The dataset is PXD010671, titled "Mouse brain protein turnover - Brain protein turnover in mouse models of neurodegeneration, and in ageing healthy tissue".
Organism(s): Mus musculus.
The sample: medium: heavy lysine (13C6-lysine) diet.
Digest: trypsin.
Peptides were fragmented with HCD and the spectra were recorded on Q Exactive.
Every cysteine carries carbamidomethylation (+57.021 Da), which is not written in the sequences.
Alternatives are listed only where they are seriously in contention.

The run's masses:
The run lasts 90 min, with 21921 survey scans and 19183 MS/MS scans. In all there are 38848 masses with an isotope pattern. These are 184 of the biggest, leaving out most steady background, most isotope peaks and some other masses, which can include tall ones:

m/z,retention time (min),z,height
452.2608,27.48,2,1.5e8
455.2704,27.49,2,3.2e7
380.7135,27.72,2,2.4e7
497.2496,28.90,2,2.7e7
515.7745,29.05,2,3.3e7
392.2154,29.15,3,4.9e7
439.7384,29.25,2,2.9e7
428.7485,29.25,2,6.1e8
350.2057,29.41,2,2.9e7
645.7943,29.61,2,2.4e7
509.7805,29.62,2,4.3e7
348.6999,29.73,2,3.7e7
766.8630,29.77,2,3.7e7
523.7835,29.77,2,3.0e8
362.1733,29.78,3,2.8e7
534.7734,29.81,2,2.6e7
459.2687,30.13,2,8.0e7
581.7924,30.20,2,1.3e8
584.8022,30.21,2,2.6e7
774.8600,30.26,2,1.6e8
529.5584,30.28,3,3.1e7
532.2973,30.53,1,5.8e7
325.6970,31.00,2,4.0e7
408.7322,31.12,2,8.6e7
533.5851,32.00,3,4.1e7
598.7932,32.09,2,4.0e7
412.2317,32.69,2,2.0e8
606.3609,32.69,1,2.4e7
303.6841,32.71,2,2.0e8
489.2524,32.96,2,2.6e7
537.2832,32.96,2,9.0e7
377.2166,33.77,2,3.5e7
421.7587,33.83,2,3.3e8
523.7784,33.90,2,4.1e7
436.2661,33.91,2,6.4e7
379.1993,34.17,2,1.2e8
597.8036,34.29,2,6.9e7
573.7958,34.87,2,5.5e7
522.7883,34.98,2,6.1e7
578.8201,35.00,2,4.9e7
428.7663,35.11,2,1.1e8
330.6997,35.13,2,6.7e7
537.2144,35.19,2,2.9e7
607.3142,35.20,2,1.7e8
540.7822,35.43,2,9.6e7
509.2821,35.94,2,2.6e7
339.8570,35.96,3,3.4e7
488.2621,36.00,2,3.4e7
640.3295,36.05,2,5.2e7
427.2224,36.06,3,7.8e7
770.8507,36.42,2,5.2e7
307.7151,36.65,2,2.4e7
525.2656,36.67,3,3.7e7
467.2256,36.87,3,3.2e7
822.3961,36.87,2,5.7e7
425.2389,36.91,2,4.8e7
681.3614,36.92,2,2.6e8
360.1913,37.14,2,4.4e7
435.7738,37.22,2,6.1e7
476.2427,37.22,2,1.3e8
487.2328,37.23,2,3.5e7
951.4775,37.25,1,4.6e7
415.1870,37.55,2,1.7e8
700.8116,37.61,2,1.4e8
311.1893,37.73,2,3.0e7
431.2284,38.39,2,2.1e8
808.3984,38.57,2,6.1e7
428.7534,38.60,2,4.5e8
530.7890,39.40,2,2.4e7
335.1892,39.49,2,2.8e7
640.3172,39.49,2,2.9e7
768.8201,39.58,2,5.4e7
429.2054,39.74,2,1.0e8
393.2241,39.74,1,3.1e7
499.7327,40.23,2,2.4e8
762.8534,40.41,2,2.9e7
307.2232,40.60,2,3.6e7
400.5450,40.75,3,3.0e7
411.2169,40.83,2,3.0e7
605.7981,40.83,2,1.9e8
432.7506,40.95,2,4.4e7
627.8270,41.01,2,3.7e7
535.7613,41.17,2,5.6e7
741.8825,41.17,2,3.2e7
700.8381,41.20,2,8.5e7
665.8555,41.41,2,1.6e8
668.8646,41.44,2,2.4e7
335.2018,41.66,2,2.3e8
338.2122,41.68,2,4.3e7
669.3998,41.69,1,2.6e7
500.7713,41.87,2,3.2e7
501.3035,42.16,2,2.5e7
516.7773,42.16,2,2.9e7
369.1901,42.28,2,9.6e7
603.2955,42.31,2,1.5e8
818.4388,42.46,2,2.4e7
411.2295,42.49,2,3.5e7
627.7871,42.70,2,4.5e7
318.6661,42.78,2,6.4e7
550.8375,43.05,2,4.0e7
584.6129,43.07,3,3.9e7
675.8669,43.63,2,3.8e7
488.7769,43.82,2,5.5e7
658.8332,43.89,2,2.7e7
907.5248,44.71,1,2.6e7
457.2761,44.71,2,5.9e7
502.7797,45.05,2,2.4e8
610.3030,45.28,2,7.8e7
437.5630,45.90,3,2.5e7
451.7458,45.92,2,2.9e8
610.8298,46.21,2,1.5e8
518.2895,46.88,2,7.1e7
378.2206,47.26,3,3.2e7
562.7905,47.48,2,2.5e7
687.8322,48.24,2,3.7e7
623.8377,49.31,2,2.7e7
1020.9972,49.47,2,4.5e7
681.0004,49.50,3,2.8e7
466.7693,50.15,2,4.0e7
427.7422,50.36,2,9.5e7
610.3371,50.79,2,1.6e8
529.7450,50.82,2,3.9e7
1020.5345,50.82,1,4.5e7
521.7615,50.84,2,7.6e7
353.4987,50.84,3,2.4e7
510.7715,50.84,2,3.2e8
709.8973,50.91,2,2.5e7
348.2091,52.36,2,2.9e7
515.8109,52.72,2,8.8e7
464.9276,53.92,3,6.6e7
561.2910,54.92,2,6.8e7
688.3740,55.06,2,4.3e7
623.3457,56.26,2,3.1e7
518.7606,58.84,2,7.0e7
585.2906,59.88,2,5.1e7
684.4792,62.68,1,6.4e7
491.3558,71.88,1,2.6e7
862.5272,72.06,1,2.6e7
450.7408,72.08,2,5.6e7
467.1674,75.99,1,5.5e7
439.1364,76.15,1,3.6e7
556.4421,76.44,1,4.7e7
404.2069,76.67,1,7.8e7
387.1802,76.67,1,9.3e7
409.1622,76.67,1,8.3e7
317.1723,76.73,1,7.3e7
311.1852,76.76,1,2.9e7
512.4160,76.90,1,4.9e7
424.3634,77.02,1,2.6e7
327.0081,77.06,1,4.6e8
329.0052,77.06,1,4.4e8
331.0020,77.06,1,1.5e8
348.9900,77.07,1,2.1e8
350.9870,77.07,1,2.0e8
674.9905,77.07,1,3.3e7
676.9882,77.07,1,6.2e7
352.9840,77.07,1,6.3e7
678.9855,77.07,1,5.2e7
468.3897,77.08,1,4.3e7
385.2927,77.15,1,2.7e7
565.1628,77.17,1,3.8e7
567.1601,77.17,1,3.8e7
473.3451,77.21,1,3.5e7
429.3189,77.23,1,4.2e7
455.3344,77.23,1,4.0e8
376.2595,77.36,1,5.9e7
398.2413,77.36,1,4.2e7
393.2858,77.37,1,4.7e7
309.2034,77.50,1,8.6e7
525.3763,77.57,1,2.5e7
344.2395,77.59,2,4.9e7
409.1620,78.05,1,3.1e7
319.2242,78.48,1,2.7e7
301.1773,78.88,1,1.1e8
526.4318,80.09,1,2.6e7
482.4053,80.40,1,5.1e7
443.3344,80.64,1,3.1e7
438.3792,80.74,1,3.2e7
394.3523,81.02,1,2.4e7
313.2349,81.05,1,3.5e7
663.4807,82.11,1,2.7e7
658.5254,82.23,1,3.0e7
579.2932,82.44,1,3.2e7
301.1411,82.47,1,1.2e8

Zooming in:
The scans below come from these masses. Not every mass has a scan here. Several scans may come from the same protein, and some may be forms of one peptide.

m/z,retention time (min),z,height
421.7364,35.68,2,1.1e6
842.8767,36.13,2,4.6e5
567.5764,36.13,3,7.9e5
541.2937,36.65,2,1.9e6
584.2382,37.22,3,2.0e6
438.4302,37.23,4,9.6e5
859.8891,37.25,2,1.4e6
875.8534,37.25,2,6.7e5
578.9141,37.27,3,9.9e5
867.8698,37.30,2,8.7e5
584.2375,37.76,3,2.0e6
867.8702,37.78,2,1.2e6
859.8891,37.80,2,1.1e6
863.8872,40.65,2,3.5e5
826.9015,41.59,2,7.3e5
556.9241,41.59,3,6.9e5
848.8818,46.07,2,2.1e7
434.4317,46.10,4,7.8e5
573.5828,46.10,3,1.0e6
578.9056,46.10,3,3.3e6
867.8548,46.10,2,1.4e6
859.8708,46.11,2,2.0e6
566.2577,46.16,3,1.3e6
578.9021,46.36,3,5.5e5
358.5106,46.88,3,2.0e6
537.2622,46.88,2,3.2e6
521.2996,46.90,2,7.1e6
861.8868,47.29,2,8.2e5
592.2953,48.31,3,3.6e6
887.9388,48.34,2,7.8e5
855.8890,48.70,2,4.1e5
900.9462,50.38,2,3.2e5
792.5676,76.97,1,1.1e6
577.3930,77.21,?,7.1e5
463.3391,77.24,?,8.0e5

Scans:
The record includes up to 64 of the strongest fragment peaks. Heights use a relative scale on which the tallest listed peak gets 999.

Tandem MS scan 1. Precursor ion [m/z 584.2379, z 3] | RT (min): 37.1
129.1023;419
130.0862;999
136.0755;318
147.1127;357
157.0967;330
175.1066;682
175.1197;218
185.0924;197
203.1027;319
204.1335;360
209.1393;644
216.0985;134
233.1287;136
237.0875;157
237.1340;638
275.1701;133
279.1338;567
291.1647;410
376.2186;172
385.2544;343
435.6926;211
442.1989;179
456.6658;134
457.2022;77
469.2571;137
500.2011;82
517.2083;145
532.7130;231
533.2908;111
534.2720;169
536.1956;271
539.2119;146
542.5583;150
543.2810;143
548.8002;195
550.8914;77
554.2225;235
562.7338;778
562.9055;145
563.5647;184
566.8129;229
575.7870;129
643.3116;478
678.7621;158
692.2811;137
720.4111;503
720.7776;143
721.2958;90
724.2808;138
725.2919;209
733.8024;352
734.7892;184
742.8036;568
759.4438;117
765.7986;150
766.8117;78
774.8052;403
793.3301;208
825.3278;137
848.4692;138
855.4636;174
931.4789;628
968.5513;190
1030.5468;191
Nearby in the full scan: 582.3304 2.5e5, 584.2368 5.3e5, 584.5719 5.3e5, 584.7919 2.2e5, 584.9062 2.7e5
ID: TTTNEELEDM[Oxidation]LESGK plus a calcium ion in place of two protons (+37.947 Da), site not determined
Confidence: 0.90
Runners-up: none found
Peak identities: 129.10 y1-H2O, 130.09 y1-NH3, 147.11 y1, 175.11 a2, 185.09 b2-H2O, 203.10 b2, 204.13 y2, 291.16 y3, 533.29 y5, 562.91 parent-CH4SO+++, 692.28 y12-CH4SO++, 724.28 y12++, 742.80 y13-CH4SO++, 765.80 y13-H2O++, 774.81 y13++, 793.33 y14-CH4SO++, 825.33 y14++

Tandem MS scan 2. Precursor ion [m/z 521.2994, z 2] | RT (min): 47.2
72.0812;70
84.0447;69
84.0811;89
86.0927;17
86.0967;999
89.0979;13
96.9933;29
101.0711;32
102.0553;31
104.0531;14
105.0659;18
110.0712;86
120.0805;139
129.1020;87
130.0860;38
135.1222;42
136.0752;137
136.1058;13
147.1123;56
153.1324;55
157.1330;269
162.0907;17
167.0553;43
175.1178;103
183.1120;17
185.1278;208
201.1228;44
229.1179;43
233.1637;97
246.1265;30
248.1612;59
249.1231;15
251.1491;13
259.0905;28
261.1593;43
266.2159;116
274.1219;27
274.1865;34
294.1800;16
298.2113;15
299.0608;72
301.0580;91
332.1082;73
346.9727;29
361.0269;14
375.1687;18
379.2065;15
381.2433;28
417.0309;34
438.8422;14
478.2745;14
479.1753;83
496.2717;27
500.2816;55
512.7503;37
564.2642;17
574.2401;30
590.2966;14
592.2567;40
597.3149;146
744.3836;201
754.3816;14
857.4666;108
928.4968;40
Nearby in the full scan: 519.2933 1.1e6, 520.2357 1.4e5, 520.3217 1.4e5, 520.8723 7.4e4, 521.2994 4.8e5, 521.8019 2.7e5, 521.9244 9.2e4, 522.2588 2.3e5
ID: LAIFTDDIK[Label:13C(6)]
Confidence: 0.99
Runners-up: none found
Peak identities: 86.10 L/I immonium, 120.08 F immonium, 135.12 y1-H2O, 136.11 y1-NH3, 153.13 y1, 157.13 a2, 185.13 b2, 201.12 int(DI-CO), 229.12 int(DI), 233.16 int(IF-CO), 249.12 int(FT), 261.16 int(IF), 266.22 y2, 298.21 b3, 332.11 int(TDD), 381.24 y3, 479.18 int(FTDD), 496.27 y4, 597.31 y5, 744.38 y6, 857.47 y7, 928.50 y8

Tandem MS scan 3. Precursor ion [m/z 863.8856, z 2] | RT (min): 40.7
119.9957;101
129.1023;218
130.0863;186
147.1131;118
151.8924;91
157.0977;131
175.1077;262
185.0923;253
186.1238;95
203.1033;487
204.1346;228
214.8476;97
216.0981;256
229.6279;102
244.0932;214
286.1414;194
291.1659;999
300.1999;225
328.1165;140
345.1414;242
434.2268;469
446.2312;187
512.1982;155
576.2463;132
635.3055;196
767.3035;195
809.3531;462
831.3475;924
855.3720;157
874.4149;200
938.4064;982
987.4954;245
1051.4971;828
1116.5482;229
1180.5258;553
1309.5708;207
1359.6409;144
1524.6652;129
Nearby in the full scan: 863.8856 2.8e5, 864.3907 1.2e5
Compared with scan 1, the neutral mass is about 23.94 Da lighter. The peaks in common include scan 1's b2, y1, y2 and y3.
ID: TTTNEELEDM[Oxidation]LE[Methyl]SGK
Confidence: 0.80
Runners-up: TTTNEELE[Methyl]DM[Oxidation]LESGK, probability 0.05
The peaks do not settle the modification site.
Peak identities for the first candidate: 129.10 y1-H2O, 130.09 y1-NH3, 147.11 y1, 175.11 a2, 185.09 b2-H2O, 186.12 y2-H2O, 203.10 b2, 204.13 y2, 216.10 int(TN), 244.09 int(NE), 286.14 b3-H2O, 291.17 y3, 345.14 int(TNE), 434.23 y4, 855.37 parent-NH3++, 874.41 y8-CH4SO, 938.41 y8, 987.50 y9-CH4SO, 1051.50 y9, 1116.55 y10-CH4SO, 1180.53 y10, 1309.57 y11, 1524.67 y13

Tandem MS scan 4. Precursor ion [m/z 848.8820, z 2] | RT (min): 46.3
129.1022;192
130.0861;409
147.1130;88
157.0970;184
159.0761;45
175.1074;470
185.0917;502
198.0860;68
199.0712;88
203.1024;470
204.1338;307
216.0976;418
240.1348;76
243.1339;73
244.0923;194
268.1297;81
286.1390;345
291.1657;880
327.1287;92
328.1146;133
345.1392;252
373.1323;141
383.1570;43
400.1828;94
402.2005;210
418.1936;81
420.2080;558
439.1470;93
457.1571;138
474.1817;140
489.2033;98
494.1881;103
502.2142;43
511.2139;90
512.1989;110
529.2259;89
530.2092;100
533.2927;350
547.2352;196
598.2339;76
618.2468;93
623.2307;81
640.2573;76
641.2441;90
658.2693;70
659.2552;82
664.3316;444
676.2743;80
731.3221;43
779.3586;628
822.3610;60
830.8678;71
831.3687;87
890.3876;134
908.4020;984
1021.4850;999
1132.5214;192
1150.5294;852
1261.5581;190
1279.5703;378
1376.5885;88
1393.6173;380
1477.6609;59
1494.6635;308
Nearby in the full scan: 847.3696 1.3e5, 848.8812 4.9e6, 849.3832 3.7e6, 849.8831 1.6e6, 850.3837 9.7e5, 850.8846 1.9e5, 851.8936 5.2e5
Against scan 1, the neutral mass is about 53.94 Da lighter. Shared peaks include scan 1's b2, y1, y2, y3 and y5.
ID: TTTNEELEDMLESGK
Confidence: 0.99
Runners-up: none found
Peak identities: 129.10 y1-H2O, 130.09 y1-NH3, 147.11 y1, 175.11 a2, 185.09 b2-H2O, 198.09 int(TN-H2O), 203.10 b2, 204.13 y2, 216.10 int(TN), 243.13 int(EL), 244.09 int(NE), 286.14 b3-H2O, 291.17 y3, 327.13 int(TNE-H2O), 345.14 int(TNE), 373.13 int(NEE), 400.18 b4-H2O, 402.20 y4-H2O, 418.19 b4, 420.21 y4, 474.18 int(TNEE), 489.20 int(LEDM), 529.23 b5-H2O, 530.21 b5-NH3, 533.29 y5, 547.24 b5, 658.27 b6-H2O, 659.26 b6-NH3, 664.33 y6, 676.27 b6, 779.36 y7, 890.39 y8-H2O, 908.40 y8, 1021.49 y9, 1132.52 y10-H2O, 1150.53 y10, 1261.56 y11-H2O, 1279.57 y11, 1376.59 y12-NH3, 1393.62 y12, 1494.66 y13

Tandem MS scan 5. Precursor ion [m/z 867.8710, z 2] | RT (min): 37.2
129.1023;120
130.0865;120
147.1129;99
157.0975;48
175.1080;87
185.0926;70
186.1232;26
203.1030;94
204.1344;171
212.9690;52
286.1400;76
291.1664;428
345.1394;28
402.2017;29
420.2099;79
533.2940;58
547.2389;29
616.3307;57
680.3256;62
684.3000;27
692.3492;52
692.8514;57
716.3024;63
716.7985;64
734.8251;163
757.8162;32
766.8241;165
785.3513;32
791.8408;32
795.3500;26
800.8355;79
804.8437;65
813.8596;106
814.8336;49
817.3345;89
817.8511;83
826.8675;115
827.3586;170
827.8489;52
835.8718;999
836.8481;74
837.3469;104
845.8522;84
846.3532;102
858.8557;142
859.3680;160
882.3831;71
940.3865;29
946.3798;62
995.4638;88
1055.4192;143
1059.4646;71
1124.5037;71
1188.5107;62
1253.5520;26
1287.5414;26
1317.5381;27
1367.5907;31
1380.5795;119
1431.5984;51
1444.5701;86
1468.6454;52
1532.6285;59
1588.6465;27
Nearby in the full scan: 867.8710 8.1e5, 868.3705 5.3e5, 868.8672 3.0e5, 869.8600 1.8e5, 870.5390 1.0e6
Against scan 1, this peptide measures about 15.96 Da lighter. Shared peaks include scan 1's b2, y1, y2, y3 and y5. Shifted by that mass, divided by the ion's charge: that scan's y12++ to 716.30, y13++ to 766.82, y14++ to 817.33.
ID: TTTNEELEDM[Oxidation]LESGK + a sodium ion in place of a proton (+21.982 Da) (site open)
Confidence: 0.90
Runners-up: none found
Peak identities: 129.10 y1-H2O, 130.09 y1-NH3, 147.11 y1, 175.11 a2, 185.09 b2-H2O, 186.12 y2-H2O, 203.10 b2, 204.13 y2, 286.14 b3-H2O, 291.17 y3, 345.14 int(TNE), 402.20 y4-H2O, 420.21 y4, 533.29 y5, 547.24 b5, 616.33 y6-CH4SO, 680.33 y6, 684.30 y12-CH4SO++, 716.30 y12++, 716.80 y12++ 13C, 734.83 y13-CH4SO++, 757.82 y13-H2O++, 766.82 y13++, 785.35 y14-CH4SO++, 795.35 y7, 817.33 y14++, 835.87 parent-CH4SO++, 858.86 parent-H2O++, 859.37 parent-NH3++, 882.38 y8-CH4SO, 940.39 b8, 946.38 y8, 995.46 y9-CH4SO, 1055.42 b9, 1059.46 y9, 1124.50 y10-CH4SO, 1188.51 y10, 1253.55 y11-CH4SO, 1317.54 y11, 1367.59 y12-CH4SO, 1380.58 b12-CH4SO, 1431.60 y12, 1444.57 b12, 1468.65 y13-CH4SO, 1532.63 y13, 1588.65 b14

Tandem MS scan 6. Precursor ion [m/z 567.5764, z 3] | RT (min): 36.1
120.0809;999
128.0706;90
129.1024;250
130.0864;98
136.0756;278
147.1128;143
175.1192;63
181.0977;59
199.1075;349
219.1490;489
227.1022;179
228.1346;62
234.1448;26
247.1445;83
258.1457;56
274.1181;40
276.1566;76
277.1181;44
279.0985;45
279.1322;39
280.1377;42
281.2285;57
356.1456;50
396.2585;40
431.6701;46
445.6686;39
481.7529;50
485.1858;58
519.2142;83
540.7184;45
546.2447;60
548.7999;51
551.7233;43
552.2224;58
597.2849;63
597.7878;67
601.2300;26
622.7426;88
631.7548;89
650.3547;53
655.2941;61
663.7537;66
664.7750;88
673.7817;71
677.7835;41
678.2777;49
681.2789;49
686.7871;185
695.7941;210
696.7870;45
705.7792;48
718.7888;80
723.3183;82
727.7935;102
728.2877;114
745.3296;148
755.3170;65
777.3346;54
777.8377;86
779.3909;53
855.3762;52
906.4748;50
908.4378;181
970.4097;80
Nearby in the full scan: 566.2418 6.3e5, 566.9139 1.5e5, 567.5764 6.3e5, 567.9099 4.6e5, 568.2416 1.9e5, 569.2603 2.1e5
ID: unknown

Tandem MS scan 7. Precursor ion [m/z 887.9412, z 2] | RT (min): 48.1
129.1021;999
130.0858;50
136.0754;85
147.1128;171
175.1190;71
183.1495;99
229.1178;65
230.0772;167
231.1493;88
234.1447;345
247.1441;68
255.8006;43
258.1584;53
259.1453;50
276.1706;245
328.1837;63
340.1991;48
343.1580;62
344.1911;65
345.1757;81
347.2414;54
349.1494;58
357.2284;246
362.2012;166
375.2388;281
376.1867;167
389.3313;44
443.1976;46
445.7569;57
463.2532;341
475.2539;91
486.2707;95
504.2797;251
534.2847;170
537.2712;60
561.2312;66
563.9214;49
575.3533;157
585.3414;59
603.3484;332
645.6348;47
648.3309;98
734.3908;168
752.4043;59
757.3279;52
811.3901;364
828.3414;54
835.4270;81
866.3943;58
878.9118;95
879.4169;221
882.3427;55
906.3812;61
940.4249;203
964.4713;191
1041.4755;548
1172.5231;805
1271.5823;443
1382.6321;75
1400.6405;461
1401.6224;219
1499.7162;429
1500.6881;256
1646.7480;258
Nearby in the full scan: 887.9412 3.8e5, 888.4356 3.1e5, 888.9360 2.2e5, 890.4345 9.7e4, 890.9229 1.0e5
ID: KFVEVMTEYNATQSK
Confidence: 0.99
Runners-up: none found
Peak identities: 129.10 y1-H2O, 130.09 y1-NH3, 136.08 Y immonium, 147.11 y1, 229.12 int(VE), 234.14 y2, 247.14 int(FV), 258.16 b2-H2O, 259.15 b2-NH3, 276.17 b2, 328.18 int(VEV), 344.19 y3-H2O, 345.18 y3-NH3, 347.24 a3, 349.15 int(YNA), 357.23 b3-H2O, 362.20 y3, 375.24 b3, 376.19 int(FVE), 463.25 y4, 475.25 int(FVEV), 486.27 b4-H2O, 504.28 b4, 534.28 y5, 575.35 a5, 585.34 b5-H2O, 603.35 b5, 648.33 y6, 734.39 b6, 811.39 y7, 835.43 b7, 879.42 parent-NH3++, 940.42 y8, 964.47 b8, 1041.48 y9, 1172.52 y10, 1271.58 y11, 1382.63 y12-H2O, 1400.64 y12, 1499.72 y13, 1646.75 y14

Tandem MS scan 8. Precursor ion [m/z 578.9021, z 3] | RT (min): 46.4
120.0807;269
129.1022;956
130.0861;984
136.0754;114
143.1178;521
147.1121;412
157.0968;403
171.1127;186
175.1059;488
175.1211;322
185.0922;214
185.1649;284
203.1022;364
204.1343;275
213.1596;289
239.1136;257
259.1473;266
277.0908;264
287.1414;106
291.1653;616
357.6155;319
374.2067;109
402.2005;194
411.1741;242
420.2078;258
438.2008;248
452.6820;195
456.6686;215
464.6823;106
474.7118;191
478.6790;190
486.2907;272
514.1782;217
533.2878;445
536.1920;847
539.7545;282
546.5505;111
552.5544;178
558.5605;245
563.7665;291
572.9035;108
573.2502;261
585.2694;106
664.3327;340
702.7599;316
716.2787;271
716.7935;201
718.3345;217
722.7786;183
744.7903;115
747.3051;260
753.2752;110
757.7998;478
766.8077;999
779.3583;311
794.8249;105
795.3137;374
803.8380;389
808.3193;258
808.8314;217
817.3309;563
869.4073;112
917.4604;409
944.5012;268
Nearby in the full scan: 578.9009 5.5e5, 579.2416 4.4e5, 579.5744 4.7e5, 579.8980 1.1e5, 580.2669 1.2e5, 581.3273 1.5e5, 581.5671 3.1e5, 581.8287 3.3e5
Relative to scan 1, this peptide measures about 16.01 Da lighter. The peaks in common include that scan's b2, y1, y2, y3 and y5. Moved by the same mass, divided by the ion's charge: that scan's y12++ to 716.28, y13++ to 766.81, y14++ to 817.33.
ID: TTTNEELEDMLESGK, carrying a calcium ion in place of two protons (+37.947 Da) at an undetermined site
Confidence: 0.90
Runners-up: none found
Peak identities: 129.10 y1-H2O, 130.09 y1-NH3, 147.11 y1, 175.11 a2, 185.09 b2-H2O, 203.10 b2, 204.13 y2, 291.17 y3, 402.20 y4-H2O, 420.21 y4, 533.29 y5, 572.90 parent-H2O+++, 664.33 y6, 716.28 y12++, 757.80 y13-H2O++, 766.81 y13++, 779.36 y7, 808.32 y14-H2O++, 817.33 y14++

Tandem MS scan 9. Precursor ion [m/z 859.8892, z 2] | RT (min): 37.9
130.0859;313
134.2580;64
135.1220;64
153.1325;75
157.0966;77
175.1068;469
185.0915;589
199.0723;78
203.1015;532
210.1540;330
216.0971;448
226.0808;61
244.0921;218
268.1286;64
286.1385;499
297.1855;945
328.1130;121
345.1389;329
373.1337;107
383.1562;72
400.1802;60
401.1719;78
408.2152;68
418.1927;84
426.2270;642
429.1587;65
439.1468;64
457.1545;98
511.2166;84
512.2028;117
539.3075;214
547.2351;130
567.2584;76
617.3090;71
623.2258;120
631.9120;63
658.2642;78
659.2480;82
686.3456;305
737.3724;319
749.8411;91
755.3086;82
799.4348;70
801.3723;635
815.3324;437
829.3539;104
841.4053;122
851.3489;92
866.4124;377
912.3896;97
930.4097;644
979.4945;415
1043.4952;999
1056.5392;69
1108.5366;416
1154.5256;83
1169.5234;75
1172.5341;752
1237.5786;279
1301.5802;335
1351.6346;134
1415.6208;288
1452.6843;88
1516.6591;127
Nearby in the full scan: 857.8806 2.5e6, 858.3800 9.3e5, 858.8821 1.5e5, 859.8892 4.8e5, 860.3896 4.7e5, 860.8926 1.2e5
Against scan 5, this peptide measures about 15.96 Da lighter. Recurring here: scan 5's b2 and b5. Shifted by that mass: that scan's y8 to 930.41, y9 to 1043.50, y10 to 1172.53, y11 to 1301.58, y12 to 1415.62.
ID: TTTNEELEDM[Oxidation]LESGK[Label:13C(6)]
Confidence: 0.99
Runners-up: none found
Peak identities: 135.12 y1-H2O, 153.13 y1, 175.11 a2, 185.09 b2-H2O, 203.10 b2, 210.15 y2, 216.10 int(TN), 226.08 int(NE-H2O), 244.09 int(NE), 286.14 b3-H2O, 297.19 y3, 345.14 int(TNE), 373.13 int(NEE), 400.18 b4-H2O, 408.22 y4-H2O, 418.19 b4, 426.23 y4, 539.31 y5, 547.24 b5, 658.26 b6-H2O, 659.25 b6-NH3, 686.35 y6, 737.37 y7-CH4SO, 749.84 y13-H2O++, 801.37 y7, 866.41 y8-CH4SO, 912.39 y8-H2O, 930.41 y8, 979.49 y9-CH4SO, 1043.50 y9, 1108.54 y10-CH4SO, 1154.53 y10-H2O, 1172.53 y10, 1237.58 y11-CH4SO, 1301.58 y11, 1415.62 y12, 1516.66 y13

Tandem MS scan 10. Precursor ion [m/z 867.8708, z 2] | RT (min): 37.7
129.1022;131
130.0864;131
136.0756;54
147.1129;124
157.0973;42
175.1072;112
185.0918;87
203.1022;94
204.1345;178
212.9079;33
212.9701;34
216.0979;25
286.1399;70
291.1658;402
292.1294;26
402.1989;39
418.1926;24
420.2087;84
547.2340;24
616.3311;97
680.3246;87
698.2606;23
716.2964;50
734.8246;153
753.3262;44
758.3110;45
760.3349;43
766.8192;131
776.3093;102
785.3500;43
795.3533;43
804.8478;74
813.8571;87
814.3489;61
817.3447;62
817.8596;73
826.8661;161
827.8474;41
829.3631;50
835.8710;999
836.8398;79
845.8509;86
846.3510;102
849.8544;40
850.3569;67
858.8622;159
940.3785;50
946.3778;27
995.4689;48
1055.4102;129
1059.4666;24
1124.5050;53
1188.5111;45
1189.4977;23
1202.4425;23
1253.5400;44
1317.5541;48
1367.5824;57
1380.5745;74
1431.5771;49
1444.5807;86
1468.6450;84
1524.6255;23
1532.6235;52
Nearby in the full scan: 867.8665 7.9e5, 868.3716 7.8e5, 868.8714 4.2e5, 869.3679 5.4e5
The same precursor as scan 5. Recurring here: that scan's y9, y10, y11, y12, y12++, y13, y13++ and y14++.
ID: TTTNEELEDM[Oxidation]LESGK, carrying a sodium ion in place of a proton (+21.982 Da) at an undetermined site
Confidence: 0.90
Runners-up: none found
Peak identities: 129.10 y1-H2O, 130.09 y1-NH3, 147.11 y1, 175.11 a2, 185.09 b2-H2O, 203.10 b2, 204.13 y2, 216.10 int(TN), 286.14 b3-H2O, 291.17 y3, 402.20 y4-H2O, 418.19 b4, 420.21 y4, 547.23 b5, 616.33 y6-CH4SO, 680.32 y6, 716.30 y12++, 734.82 y13-CH4SO++, 758.31 y13-NH3++, 766.82 y13++, 785.35 y14-CH4SO++, 795.35 y7, 817.34 y14++, 835.87 parent-CH4SO++, 858.86 parent-H2O++, 940.38 b8, 946.38 y8, 995.47 y9-CH4SO, 1055.41 b9, 1059.47 y9, 1124.51 y10-CH4SO, 1188.51 y10, 1202.44 b10, 1253.54 y11-CH4SO, 1317.55 y11, 1367.58 y12-CH4SO, 1380.57 b12-CH4SO, 1431.58 y12, 1444.58 b12, 1468.65 y13-CH4SO, 1524.63 b14-CH4SO, 1532.62 y13

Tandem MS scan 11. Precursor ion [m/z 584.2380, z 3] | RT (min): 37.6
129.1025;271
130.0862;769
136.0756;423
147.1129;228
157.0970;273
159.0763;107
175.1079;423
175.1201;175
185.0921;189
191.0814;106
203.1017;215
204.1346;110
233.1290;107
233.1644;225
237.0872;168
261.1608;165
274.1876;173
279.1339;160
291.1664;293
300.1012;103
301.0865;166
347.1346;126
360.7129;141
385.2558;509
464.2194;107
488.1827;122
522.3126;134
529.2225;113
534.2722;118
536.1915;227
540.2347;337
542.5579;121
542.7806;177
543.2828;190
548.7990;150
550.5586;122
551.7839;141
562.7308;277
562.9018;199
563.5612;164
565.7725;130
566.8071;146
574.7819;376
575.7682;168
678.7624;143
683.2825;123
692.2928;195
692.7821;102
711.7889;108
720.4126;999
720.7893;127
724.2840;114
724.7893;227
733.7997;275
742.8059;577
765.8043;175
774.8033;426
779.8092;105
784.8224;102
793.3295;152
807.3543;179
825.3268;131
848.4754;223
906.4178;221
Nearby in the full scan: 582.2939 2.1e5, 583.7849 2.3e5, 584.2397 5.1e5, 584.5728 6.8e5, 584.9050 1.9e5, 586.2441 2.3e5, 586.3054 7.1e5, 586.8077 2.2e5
ID: TTTNEELEDM[Oxidation]LESGK, carrying a calcium ion in place of two protons (+37.947 Da) at an undetermined site
Confidence: 0.40
Runners-up: none found
Peak identities: 129.10 y1-H2O, 130.09 y1-NH3, 147.11 y1, 175.11 a2, 185.09 b2-H2O, 203.10 b2, 204.13 y2, 291.17 y3, 550.56 y14+++, 562.90 parent-CH4SO+++, 724.28 y12++, 742.81 y13-CH4SO++, 765.80 y13-H2O++, 774.80 y13++, 793.33 y14-CH4SO++, 825.33 y14++

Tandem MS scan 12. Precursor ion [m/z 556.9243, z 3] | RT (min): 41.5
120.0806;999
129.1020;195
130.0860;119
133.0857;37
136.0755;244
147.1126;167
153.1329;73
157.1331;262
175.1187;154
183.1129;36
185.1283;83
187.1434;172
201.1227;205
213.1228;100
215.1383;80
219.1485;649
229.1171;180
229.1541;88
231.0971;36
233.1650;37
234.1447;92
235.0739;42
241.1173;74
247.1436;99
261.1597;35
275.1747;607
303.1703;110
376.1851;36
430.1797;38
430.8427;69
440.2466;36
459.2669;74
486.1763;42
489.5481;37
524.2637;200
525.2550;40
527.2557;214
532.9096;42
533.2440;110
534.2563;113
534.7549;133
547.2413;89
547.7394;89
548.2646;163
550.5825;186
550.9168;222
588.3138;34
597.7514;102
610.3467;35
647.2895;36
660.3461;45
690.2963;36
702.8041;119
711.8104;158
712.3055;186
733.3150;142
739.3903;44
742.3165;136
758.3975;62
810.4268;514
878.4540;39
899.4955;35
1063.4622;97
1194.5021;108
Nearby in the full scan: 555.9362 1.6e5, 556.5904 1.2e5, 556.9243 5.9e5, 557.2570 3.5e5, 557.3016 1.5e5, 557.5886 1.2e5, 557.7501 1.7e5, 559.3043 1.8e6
ID: FVEVMTEYNATQSK + a sodium ion in place of a proton (+21.982 Da) (site open)
Confidence: 0.40
Runners-up: none found
Peak identities: 120.08 F immonium, 129.10 y1-H2O, 130.09 y1-NH3, 136.08 Y immonium, 147.11 y1, 219.15 a2, 234.14 y2, 247.14 b2, 376.19 b3, 550.92 parent-H2O+++, 597.75 y10++, 647.29 y11++, 702.80 y12-H2O++, 711.81 y12++, 712.31 y12++ 13C, 1063.46 y9, 1194.50 y10

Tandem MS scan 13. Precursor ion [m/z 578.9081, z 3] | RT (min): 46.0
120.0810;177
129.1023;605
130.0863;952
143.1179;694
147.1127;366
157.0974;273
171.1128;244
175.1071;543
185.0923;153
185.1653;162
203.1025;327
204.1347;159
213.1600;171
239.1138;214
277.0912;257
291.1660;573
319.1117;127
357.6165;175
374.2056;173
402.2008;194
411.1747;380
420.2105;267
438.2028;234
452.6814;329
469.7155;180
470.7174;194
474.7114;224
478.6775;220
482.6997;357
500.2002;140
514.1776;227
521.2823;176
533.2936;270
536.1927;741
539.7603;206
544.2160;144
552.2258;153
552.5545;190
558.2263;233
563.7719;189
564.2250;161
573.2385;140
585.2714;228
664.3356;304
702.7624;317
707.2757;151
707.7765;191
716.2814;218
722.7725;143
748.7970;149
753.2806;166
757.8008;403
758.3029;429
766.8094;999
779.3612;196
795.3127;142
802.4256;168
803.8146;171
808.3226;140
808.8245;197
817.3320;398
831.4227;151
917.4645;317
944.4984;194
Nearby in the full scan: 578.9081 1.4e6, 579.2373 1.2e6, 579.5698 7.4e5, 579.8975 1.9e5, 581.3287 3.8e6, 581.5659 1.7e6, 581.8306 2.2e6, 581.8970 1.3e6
Compared with scan 4, the neutral mass is about 37.95 Da heavier. Shared peaks include scan 4's b2, y1, y2, y3, y4, y5, y6 and y7.
ID: TTTNEELEDMLESGK + a potassium ion in place of a proton (+37.956 Da) (site open)
Confidence: 0.90
Runners-up: none found
Peak identities: 129.10 y1-H2O, 130.09 y1-NH3, 147.11 y1, 175.11 a2, 185.09 b2-H2O, 203.10 b2, 204.13 y2, 291.17 y3, 402.20 y4-H2O, 420.21 y4, 533.29 y5, 573.24 parent-NH3+++, 664.34 y6, 707.28 y12-H2O++, 707.78 y12-NH3++, 716.28 y12++, 757.80 y13-H2O++, 758.30 y13-NH3++, 766.81 y13++, 779.36 y7, 808.32 y14-H2O++, 808.82 y14-NH3++, 817.33 y14++

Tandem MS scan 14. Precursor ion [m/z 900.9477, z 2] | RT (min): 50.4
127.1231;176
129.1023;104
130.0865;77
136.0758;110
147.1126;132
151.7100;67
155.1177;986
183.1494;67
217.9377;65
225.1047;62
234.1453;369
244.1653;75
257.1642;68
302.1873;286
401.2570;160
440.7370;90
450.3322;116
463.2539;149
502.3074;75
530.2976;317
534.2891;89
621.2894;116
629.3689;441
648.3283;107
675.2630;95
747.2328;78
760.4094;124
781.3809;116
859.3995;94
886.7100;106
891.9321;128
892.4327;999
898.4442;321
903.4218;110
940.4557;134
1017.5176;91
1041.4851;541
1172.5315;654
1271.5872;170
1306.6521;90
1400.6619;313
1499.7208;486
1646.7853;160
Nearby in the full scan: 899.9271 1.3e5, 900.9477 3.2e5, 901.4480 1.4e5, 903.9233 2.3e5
Against scan 7, this peptide measures about 26.01 Da heavier. Recurring here: that scan's y4, y5, y6, y9, y10, y11, y12 and y13. Shifted by that mass: that scan's b2 to 302.19, b3 to 401.26, b4 to 530.30, b5 to 629.37, b6 to 760.41.
ID: [Delta:H(2)C(2)]-KFVEVMTEYNATQSK
Confidence: 0.90
Runners-up: none found
Peak identities: 127.12 a1, 129.10 y1-H2O, 130.09 y1-NH3, 136.08 Y immonium, 147.11 y1, 155.12 b1, 234.15 y2, 302.19 b2, 401.26 b3, 463.25 y4, 502.31 a4, 530.30 b4, 534.29 y5, 629.37 b5, 648.33 y6, 760.41 b6, 891.93 parent-H2O++, 892.43 parent-NH3++, 940.46 y8, 1041.49 y9, 1172.53 y10, 1271.59 y11, 1400.66 y12, 1499.72 y13, 1646.79 y14

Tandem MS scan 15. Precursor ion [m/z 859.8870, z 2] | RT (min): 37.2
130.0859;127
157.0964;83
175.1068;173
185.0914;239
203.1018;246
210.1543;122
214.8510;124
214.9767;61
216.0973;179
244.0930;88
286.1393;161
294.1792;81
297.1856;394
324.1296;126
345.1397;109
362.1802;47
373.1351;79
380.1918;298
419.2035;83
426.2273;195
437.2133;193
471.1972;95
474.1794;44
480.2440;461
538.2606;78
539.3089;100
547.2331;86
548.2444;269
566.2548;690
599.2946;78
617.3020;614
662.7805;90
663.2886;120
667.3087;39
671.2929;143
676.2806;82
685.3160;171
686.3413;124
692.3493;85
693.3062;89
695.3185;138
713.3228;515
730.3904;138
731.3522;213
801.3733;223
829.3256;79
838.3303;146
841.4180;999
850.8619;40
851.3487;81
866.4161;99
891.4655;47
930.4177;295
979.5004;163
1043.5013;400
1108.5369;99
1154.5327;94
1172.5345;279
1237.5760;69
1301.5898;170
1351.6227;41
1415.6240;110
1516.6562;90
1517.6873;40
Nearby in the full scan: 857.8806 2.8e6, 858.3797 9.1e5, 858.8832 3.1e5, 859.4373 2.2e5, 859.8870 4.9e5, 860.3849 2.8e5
The same precursor as scan 9. Recurring here: scan 9's y6, y7, y8, y9, y10, y11, y12 and y13.
ID: TTTNEELEDM[Oxidation]LESGK[Label:13C(6)]
Confidence: 0.99
Runners-up: none found
Peak identities: 175.11 a2, 185.09 b2-H2O, 203.10 b2, 210.15 y2, 286.14 b3-H2O, 297.19 y3, 345.14 int(TNE), 373.14 int(NEE), 426.23 y4, 474.18 int(TNEE), 539.31 y5, 547.23 b5, 676.28 b6, 686.34 y6, 801.37 y7, 866.42 y8-CH4SO, 930.42 y8, 979.50 y9-CH4SO, 1043.50 y9, 1108.54 y10-CH4SO, 1154.53 y10-H2O, 1172.53 y10, 1237.58 y11-CH4SO, 1301.59 y11, 1351.62 y12-CH4SO, 1415.62 y12, 1516.66 y13

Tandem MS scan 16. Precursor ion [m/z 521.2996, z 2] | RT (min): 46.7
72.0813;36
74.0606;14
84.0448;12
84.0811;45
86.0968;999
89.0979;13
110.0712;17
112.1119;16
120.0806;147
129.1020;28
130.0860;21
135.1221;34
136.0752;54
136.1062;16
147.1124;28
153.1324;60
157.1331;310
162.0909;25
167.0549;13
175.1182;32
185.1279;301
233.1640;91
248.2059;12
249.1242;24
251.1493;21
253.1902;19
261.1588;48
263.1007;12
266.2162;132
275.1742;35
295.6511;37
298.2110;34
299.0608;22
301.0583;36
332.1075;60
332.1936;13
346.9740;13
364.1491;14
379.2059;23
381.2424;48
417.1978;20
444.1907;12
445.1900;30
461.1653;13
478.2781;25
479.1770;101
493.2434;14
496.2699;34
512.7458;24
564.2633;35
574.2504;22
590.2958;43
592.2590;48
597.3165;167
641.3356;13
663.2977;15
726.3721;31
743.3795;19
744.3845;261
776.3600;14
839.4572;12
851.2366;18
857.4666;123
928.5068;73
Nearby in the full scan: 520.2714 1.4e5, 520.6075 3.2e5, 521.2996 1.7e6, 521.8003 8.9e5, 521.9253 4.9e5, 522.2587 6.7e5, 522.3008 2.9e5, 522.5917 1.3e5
The same precursor as scan 2. Shared peaks include that scan's y1, y2, y3, y4, y5, y6, y7 and y8.
ID: LAIFTDDIK[Label:13C(6)]
Confidence: 0.99
Runners-up: none found
Peak identities: 74.06 T immonium, 86.10 L/I immonium, 120.08 F immonium, 135.12 y1-H2O, 136.11 y1-NH3, 153.13 y1, 157.13 a2, 185.13 b2, 233.16 int(IF-CO), 248.21 y2-H2O, 249.12 int(FT), 261.16 int(IF), 266.22 y2, 298.21 b3, 332.11 int(TDD), 332.19 int(AIF), 364.15 int(FTD), 381.24 y3, 445.19 int(TDDI), 479.18 int(FTDD), 496.27 y4, 597.32 y5, 726.37 y6-H2O, 744.38 y6, 839.46 y7-H2O, 857.47 y7, 928.51 y8

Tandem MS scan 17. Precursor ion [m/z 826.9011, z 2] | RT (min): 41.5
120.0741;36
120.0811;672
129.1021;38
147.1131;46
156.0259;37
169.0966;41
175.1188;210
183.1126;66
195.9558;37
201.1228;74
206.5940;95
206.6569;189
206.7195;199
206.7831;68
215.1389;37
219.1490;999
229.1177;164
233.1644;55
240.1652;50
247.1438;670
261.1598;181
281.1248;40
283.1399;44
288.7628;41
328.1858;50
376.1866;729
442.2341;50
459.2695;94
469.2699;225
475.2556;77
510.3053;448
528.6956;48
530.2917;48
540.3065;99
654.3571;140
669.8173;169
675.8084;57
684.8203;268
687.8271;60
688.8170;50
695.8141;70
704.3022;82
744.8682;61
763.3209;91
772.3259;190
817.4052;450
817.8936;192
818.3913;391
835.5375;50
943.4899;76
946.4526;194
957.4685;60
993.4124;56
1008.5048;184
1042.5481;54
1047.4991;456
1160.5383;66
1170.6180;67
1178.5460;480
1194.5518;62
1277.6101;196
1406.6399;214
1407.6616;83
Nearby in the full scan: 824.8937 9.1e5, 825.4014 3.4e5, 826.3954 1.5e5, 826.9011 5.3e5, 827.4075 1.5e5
ID: FVEVMTEYNATQSK[Label:13C(6)]
Confidence: 0.99
Runners-up: none found
Peak identities: 120.08 F immonium, 201.12 int(VE-CO), 219.15 a2, 229.12 int(VE), 240.17 y2, 247.14 b2, 328.19 int(VEV), 376.19 b3, 469.27 y4, 475.26 b4, 540.31 y5, 654.36 y6, 817.41 y7, 817.89 parent-H2O++, 818.39 parent-NH3++, 946.45 y8, 1047.50 y9, 1160.54 y10-H2O, 1178.55 y10, 1277.61 y11, 1406.64 y12

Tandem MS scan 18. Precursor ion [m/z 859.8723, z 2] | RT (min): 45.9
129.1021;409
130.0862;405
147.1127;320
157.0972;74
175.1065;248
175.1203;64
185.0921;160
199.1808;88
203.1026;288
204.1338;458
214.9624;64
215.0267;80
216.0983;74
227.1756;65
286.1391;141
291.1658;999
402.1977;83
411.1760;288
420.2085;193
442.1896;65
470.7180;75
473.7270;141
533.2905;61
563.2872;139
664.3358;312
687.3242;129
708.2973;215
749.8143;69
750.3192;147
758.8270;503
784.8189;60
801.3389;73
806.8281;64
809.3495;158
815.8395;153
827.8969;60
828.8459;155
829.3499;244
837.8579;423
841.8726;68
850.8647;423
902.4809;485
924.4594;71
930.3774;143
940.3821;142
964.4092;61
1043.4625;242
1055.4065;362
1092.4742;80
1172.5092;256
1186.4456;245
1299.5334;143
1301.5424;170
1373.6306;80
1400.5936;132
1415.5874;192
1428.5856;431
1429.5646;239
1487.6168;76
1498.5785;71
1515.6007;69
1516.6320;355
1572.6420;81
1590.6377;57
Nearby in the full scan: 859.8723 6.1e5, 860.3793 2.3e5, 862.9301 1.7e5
Compared with scan 10, the neutral mass is about 16.00 Da lighter. Recurring here: that scan's b2, b8, b9, y1, y2, y3 and y4. Moved by the same mass: scan 10's b10 to 1186.45, b12 to 1428.59, y6 to 664.34, y8 to 930.38, y9 to 1043.46.
ID: TTTNEELEDMLESGK with a sodium ion in place of a proton (+21.982 Da) (unlocalised)
Confidence: 0.90
Runners-up: none found
Peak identities: 129.10 y1-H2O, 130.09 y1-NH3, 147.11 y1, 175.11 a2, 185.09 b2-H2O, 203.10 b2, 204.13 y2, 216.10 int(TN), 286.14 b3-H2O, 291.17 y3, 402.20 y4-H2O, 420.21 y4, 533.29 y5, 664.34 y6, 708.30 y12++, 749.81 y13-H2O++, 750.32 y13-NH3++, 758.83 y13++, 809.35 y14++, 850.86 parent-H2O++, 930.38 y8, 940.38 b8, 1043.46 y9, 1055.41 b9, 1172.51 y10, 1186.45 b10, 1299.53 b11, 1301.54 y11, 1415.59 y12, 1428.59 b12, 1487.62 a13, 1498.58 b13-NH3, 1515.60 b13, 1516.63 y13, 1572.64 b14

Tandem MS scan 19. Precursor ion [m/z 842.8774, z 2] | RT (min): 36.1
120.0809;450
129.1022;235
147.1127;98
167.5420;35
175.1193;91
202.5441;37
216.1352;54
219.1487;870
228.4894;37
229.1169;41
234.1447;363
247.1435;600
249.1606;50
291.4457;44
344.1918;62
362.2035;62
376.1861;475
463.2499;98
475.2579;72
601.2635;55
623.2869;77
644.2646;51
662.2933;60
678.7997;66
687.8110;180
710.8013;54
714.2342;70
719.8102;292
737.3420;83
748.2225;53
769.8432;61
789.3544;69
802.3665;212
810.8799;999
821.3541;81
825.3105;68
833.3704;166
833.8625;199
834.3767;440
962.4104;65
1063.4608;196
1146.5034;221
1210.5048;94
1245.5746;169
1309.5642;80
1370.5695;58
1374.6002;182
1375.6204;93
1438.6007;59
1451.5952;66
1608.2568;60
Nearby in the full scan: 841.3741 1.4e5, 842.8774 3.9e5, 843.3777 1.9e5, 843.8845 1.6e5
Compared with scan 17, this peptide measures about 31.95 Da heavier. Shared peaks include scan 17's b2, b3 and b4. Moved by the same mass: that scan's y10 to 1210.50, y11 to 1309.56, y12 to 1438.60.
ID: FVEVM[Oxidation]TEYNATQSK, carrying a sodium ion in place of a proton (+21.982 Da) at an undetermined site
Confidence: 0.90
Runners-up: none found
Peak identities: 120.08 F immonium, 129.10 y1-H2O, 147.11 y1, 216.14 y2-H2O, 219.15 a2, 229.12 int(VE), 234.14 y2, 247.14 b2, 344.19 y3-H2O, 362.20 y3, 376.19 b3, 463.25 y4, 475.26 b4, 687.81 y12-CH4SO++, 710.80 y12-H2O++, 719.81 y12++, 810.88 parent-CH4SO++, 833.86 parent-H2O++, 834.38 parent-NH3++, 962.41 y8, 1063.46 y9, 1146.50 y10-CH4SO, 1210.50 y10, 1245.57 y11-CH4SO, 1309.56 y11, 1438.60 y12, 1451.60 b12

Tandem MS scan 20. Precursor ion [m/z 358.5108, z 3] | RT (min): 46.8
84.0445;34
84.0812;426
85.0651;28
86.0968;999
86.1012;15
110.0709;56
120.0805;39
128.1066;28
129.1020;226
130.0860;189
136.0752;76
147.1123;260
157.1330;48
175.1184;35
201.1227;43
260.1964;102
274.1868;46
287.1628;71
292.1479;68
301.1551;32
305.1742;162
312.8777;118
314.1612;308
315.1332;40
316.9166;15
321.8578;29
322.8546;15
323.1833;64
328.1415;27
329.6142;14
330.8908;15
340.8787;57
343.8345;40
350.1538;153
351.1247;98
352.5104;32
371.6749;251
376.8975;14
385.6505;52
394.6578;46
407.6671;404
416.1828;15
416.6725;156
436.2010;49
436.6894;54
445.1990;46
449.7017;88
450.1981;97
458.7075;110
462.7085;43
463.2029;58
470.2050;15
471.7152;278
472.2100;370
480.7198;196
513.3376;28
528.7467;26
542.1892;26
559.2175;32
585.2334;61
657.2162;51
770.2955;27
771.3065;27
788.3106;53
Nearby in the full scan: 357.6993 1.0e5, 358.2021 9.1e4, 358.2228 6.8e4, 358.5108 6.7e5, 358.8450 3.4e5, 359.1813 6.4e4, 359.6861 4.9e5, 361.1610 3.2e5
ID: LAIFTDDIK with a potassium ion in place of a proton (+37.956 Da) (unlocalised)
Confidence: 0.90
Runners-up: none found
Peak identities: 84.08 K-NH3 immonium, 86.10 L/I immonium, 120.08 F immonium, 129.10 y1-H2O, 130.09 y1-NH3, 147.11 y1, 157.13 a2, 260.20 y2, 315.13 y5++, 352.51 parent-H2O+++, 436.20 y7-H2O++, 436.69 y7-NH3++, 445.20 y7++, 471.72 y8-H2O++, 472.21 y8-NH3++, 480.72 y8++

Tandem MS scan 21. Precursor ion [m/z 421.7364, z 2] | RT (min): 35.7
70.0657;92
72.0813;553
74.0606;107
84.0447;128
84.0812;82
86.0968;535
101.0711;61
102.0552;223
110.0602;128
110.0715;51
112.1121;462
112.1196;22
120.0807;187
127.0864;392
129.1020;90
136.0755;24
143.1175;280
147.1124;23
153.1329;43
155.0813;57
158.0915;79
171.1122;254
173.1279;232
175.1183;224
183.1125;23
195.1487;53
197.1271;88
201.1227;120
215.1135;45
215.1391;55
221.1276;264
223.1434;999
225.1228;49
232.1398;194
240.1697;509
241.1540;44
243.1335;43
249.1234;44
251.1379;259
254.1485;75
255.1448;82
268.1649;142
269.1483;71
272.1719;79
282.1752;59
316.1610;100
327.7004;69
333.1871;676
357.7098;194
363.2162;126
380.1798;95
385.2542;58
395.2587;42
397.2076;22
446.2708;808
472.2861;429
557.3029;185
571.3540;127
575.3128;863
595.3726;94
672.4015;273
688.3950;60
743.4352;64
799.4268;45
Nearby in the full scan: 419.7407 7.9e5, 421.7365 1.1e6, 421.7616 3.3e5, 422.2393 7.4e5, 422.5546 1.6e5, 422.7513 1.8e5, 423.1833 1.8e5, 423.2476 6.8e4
ID: [Delta:H(2)C(2)]-QLEITGR
Confidence: 0.85
Runners-up: none found
Peak identities: 74.06 T immonium, 84.04 E-H2O immonium, 86.10 L/I immonium, 101.07 Q immonium, 102.06 E immonium, 127.09 a1, 155.08 b1, 158.09 y1-NH3, 175.12 y1, 197.13 int(IT-H2O), 215.11 y2-NH3, 215.14 int(IT), 225.12 int(LE-H2O), 232.14 y2, 240.17 a2, 243.13 int(LE), 251.14 b2-NH3, 268.16 b2, 316.16 y3-NH3, 333.19 y3, 380.18 b3-NH3, 397.21 b3, 446.27 y4, 557.30 y5-H2O, 575.31 y5, 688.40 y6

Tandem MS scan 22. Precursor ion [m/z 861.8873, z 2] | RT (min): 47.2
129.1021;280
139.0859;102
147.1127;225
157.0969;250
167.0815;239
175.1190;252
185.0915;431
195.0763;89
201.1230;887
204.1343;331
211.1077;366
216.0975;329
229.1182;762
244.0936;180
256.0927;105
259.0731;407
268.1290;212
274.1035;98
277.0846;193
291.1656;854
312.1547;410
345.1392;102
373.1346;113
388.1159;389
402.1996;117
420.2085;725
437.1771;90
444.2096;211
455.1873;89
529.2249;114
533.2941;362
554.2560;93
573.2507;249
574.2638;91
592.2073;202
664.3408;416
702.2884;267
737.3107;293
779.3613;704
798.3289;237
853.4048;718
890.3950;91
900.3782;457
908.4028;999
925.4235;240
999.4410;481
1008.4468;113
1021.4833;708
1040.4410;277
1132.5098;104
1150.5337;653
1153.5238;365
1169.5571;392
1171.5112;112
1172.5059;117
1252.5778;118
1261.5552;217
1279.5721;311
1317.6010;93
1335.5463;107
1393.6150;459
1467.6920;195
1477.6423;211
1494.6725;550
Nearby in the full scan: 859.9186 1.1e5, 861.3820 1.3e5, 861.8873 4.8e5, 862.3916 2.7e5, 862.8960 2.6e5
Relative to scan 4, this peptide measures about 26.01 Da heavier. Recurring here: that scan's y5, y7, y8, y9, y10, y11, y12 and y13. Shifted by that mass: that scan's b2 to 229.12, b4 to 444.21, b5 to 573.25, b6 to 702.29.
ID: [Delta:H(2)C(2)]-TTTNEELEDMLESGK
Confidence: 0.85
Runners-up: none found
Peak identities: 129.10 y1-H2O, 147.11 y1, 201.12 a2, 204.13 y2, 211.11 b2-H2O, 216.10 int(TN), 229.12 b2, 244.09 int(NE), 256.09 int(ESG-H2O), 274.10 int(ESG), 291.17 y3, 312.15 b3-H2O, 345.14 int(TNE), 373.13 int(NEE), 402.20 y4-H2O, 420.21 y4, 444.21 b4, 533.29 y5, 573.25 b5, 702.29 b6, 779.36 y7, 890.40 y8-H2O, 908.40 y8, 1021.48 y9, 1132.51 y10-H2O, 1150.53 y10, 1261.56 y11-H2O, 1279.57 y11, 1393.62 y12, 1477.64 y13-NH3, 1494.67 y13

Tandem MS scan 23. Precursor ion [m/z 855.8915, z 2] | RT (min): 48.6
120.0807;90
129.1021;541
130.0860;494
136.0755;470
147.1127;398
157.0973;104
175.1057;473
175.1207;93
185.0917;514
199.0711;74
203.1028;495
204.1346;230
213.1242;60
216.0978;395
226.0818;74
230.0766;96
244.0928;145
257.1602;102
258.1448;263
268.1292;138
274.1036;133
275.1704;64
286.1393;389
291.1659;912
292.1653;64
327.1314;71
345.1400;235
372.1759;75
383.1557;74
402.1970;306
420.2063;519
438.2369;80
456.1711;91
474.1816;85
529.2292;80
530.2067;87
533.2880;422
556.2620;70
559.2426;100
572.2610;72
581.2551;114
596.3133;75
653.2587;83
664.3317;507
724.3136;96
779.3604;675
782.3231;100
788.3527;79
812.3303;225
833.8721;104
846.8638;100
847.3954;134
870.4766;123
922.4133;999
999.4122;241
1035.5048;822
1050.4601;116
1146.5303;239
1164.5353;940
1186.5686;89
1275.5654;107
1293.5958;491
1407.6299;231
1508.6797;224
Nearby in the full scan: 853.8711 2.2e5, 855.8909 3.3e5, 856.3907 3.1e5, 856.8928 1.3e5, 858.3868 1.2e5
Compared with scan 4, this peptide measures about 14.02 Da heavier. Recurring here: that scan's b2, y1, y2, y3, y4, y5, y6 and y7. Shifted by that mass: that scan's y8 to 922.41, y9 to 1035.50, y10 to 1164.54, y11 to 1293.60, y12 to 1407.63.
ID: TTTNEELE[Methyl]DMLESGK
Confidence: 0.90
Runners-up: none found
Peak identities: 129.10 y1-H2O, 130.09 y1-NH3, 147.11 y1, 175.11 a2, 185.09 b2-H2O, 203.10 b2, 204.13 y2, 216.10 int(TN), 226.08 int(NE-H2O), 244.09 int(NE), 274.10 int(ESG), 286.14 b3-H2O, 291.17 y3, 327.13 int(TNE-H2O), 345.14 int(TNE), 372.18 int(EEL), 402.20 y4-H2O, 420.21 y4, 474.18 int(TNEE), 529.23 b5-H2O, 530.21 b5-NH3, 533.29 y5, 664.33 y6, 779.36 y7, 922.41 y8, 1035.50 y9, 1146.53 y10-H2O, 1164.54 y10, 1275.57 y11-H2O, 1293.60 y11, 1407.63 y12, 1508.68 y13

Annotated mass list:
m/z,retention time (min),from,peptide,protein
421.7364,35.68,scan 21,[Delta:H(2)C(2)]-QLEITGR,Stx1b (or a close relative)
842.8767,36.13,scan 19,"FVEVM[Oxidation]TEYNATQSK and a sodium ion in place of a proton (+21.982 Da), position not fixed by the fragments",Stx1b
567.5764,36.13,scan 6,unlabelled,-
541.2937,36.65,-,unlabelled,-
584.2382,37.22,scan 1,TTTNEELEDM[Oxidation]LESGK with a calcium ion in place of two protons (+37.947 Da); the site is not settled,Stx1b
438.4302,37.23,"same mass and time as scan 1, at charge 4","TTTNEELEDM[Oxidation]LESGK plus a calcium ion in place of two protons (+37.947 Da), site not determined",Stx1b
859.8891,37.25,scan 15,TTTNEELEDM[Oxidation]LESGK[Label:13C(6)],Stx1b
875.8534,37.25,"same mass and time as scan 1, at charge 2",TTTNEELEDM[Oxidation]LESGK with a calcium ion in place of two protons (+37.947 Da) (unlocalised),Stx1b
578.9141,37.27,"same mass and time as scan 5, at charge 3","TTTNEELEDM[Oxidation]LESGK, carrying a sodium ion in place of a proton (+21.982 Da) at an undetermined site",Stx1b
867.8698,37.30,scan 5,"TTTNEELEDM[Oxidation]LESGK, carrying a sodium ion in place of a proton (+21.982 Da) at an undetermined site",Stx1b
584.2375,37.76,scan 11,TTTNEELEDM[Oxidation]LESGK with a calcium ion in place of two protons (+37.947 Da) (unlocalised) (only a guess),"Stx1b, if the peptide is right"
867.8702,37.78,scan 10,TTTNEELEDM[Oxidation]LESGK + a sodium ion in place of a proton (+21.982 Da) (site open),Stx1b
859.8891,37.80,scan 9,TTTNEELEDM[Oxidation]LESGK[Label:13C(6)],Stx1b
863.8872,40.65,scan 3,TTTNEELEDM[Oxidation]LE[Methyl]SGK (site uncertain),Stx1b
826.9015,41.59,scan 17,FVEVMTEYNATQSK[Label:13C(6)],Stx1b
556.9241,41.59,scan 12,FVEVMTEYNATQSK + a sodium ion in place of a proton (+21.982 Da) (site open) (only a guess),"Stx1b, if the peptide is right"
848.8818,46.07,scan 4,TTTNEELEDMLESGK,Stx1b
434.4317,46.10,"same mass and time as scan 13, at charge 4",TTTNEELEDMLESGK + a potassium ion in place of a proton (+37.956 Da) (site open),Stx1b
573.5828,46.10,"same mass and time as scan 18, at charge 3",TTTNEELEDMLESGK + a sodium ion in place of a proton (+21.982 Da) (site open),Stx1b
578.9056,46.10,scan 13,TTTNEELEDMLESGK with a potassium ion in place of a proton (+37.956 Da) (unlocalised),Stx1b
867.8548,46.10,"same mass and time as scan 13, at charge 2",TTTNEELEDMLESGK with a potassium ion in place of a proton (+37.956 Da) (unlocalised),Stx1b
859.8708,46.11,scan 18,"TTTNEELEDMLESGK, carrying a sodium ion in place of a proton (+21.982 Da) at an undetermined site",Stx1b
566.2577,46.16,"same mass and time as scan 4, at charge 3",TTTNEELEDMLESGK,Stx1b
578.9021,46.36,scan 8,"TTTNEELEDMLESGK plus a calcium ion in place of two protons (+37.947 Da), site not determined",Stx1b
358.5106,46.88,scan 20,LAIFTDDIK + a potassium ion in place of a proton (+37.956 Da) (site open),Stx1b
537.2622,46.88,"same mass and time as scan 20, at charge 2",LAIFTDDIK + a potassium ion in place of a proton (+37.956 Da) (site open),Stx1b
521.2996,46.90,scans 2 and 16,LAIFTDDIK[Label:13C(6)],Stx1b
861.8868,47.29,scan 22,[Delta:H(2)C(2)]-TTTNEELEDMLESGK,Stx1b
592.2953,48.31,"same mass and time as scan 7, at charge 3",KFVEVMTEYNATQSK,Stx1b
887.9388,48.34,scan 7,KFVEVMTEYNATQSK,Stx1b
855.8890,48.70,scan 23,TTTNEELE[Methyl]DMLESGK,Stx1b
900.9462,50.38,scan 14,[Delta:H(2)C(2)]-KFVEVMTEYNATQSK,Stx1b
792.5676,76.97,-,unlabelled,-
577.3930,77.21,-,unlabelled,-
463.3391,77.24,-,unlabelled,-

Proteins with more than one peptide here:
- Scans 1, 2, 3, 4, 5, 7, 8, 9, 10, 13, 14, 15, 16, 17, 18, 19, 20, 21, 22 and 23: 5 peptides of Syntaxin-1B (Stx1b, P61264). These scans cover residues 125-139 and 151-181 of its 288 residues. 1 of the peptides could also come from a close relative. Scans 11 and 12 may belong here too.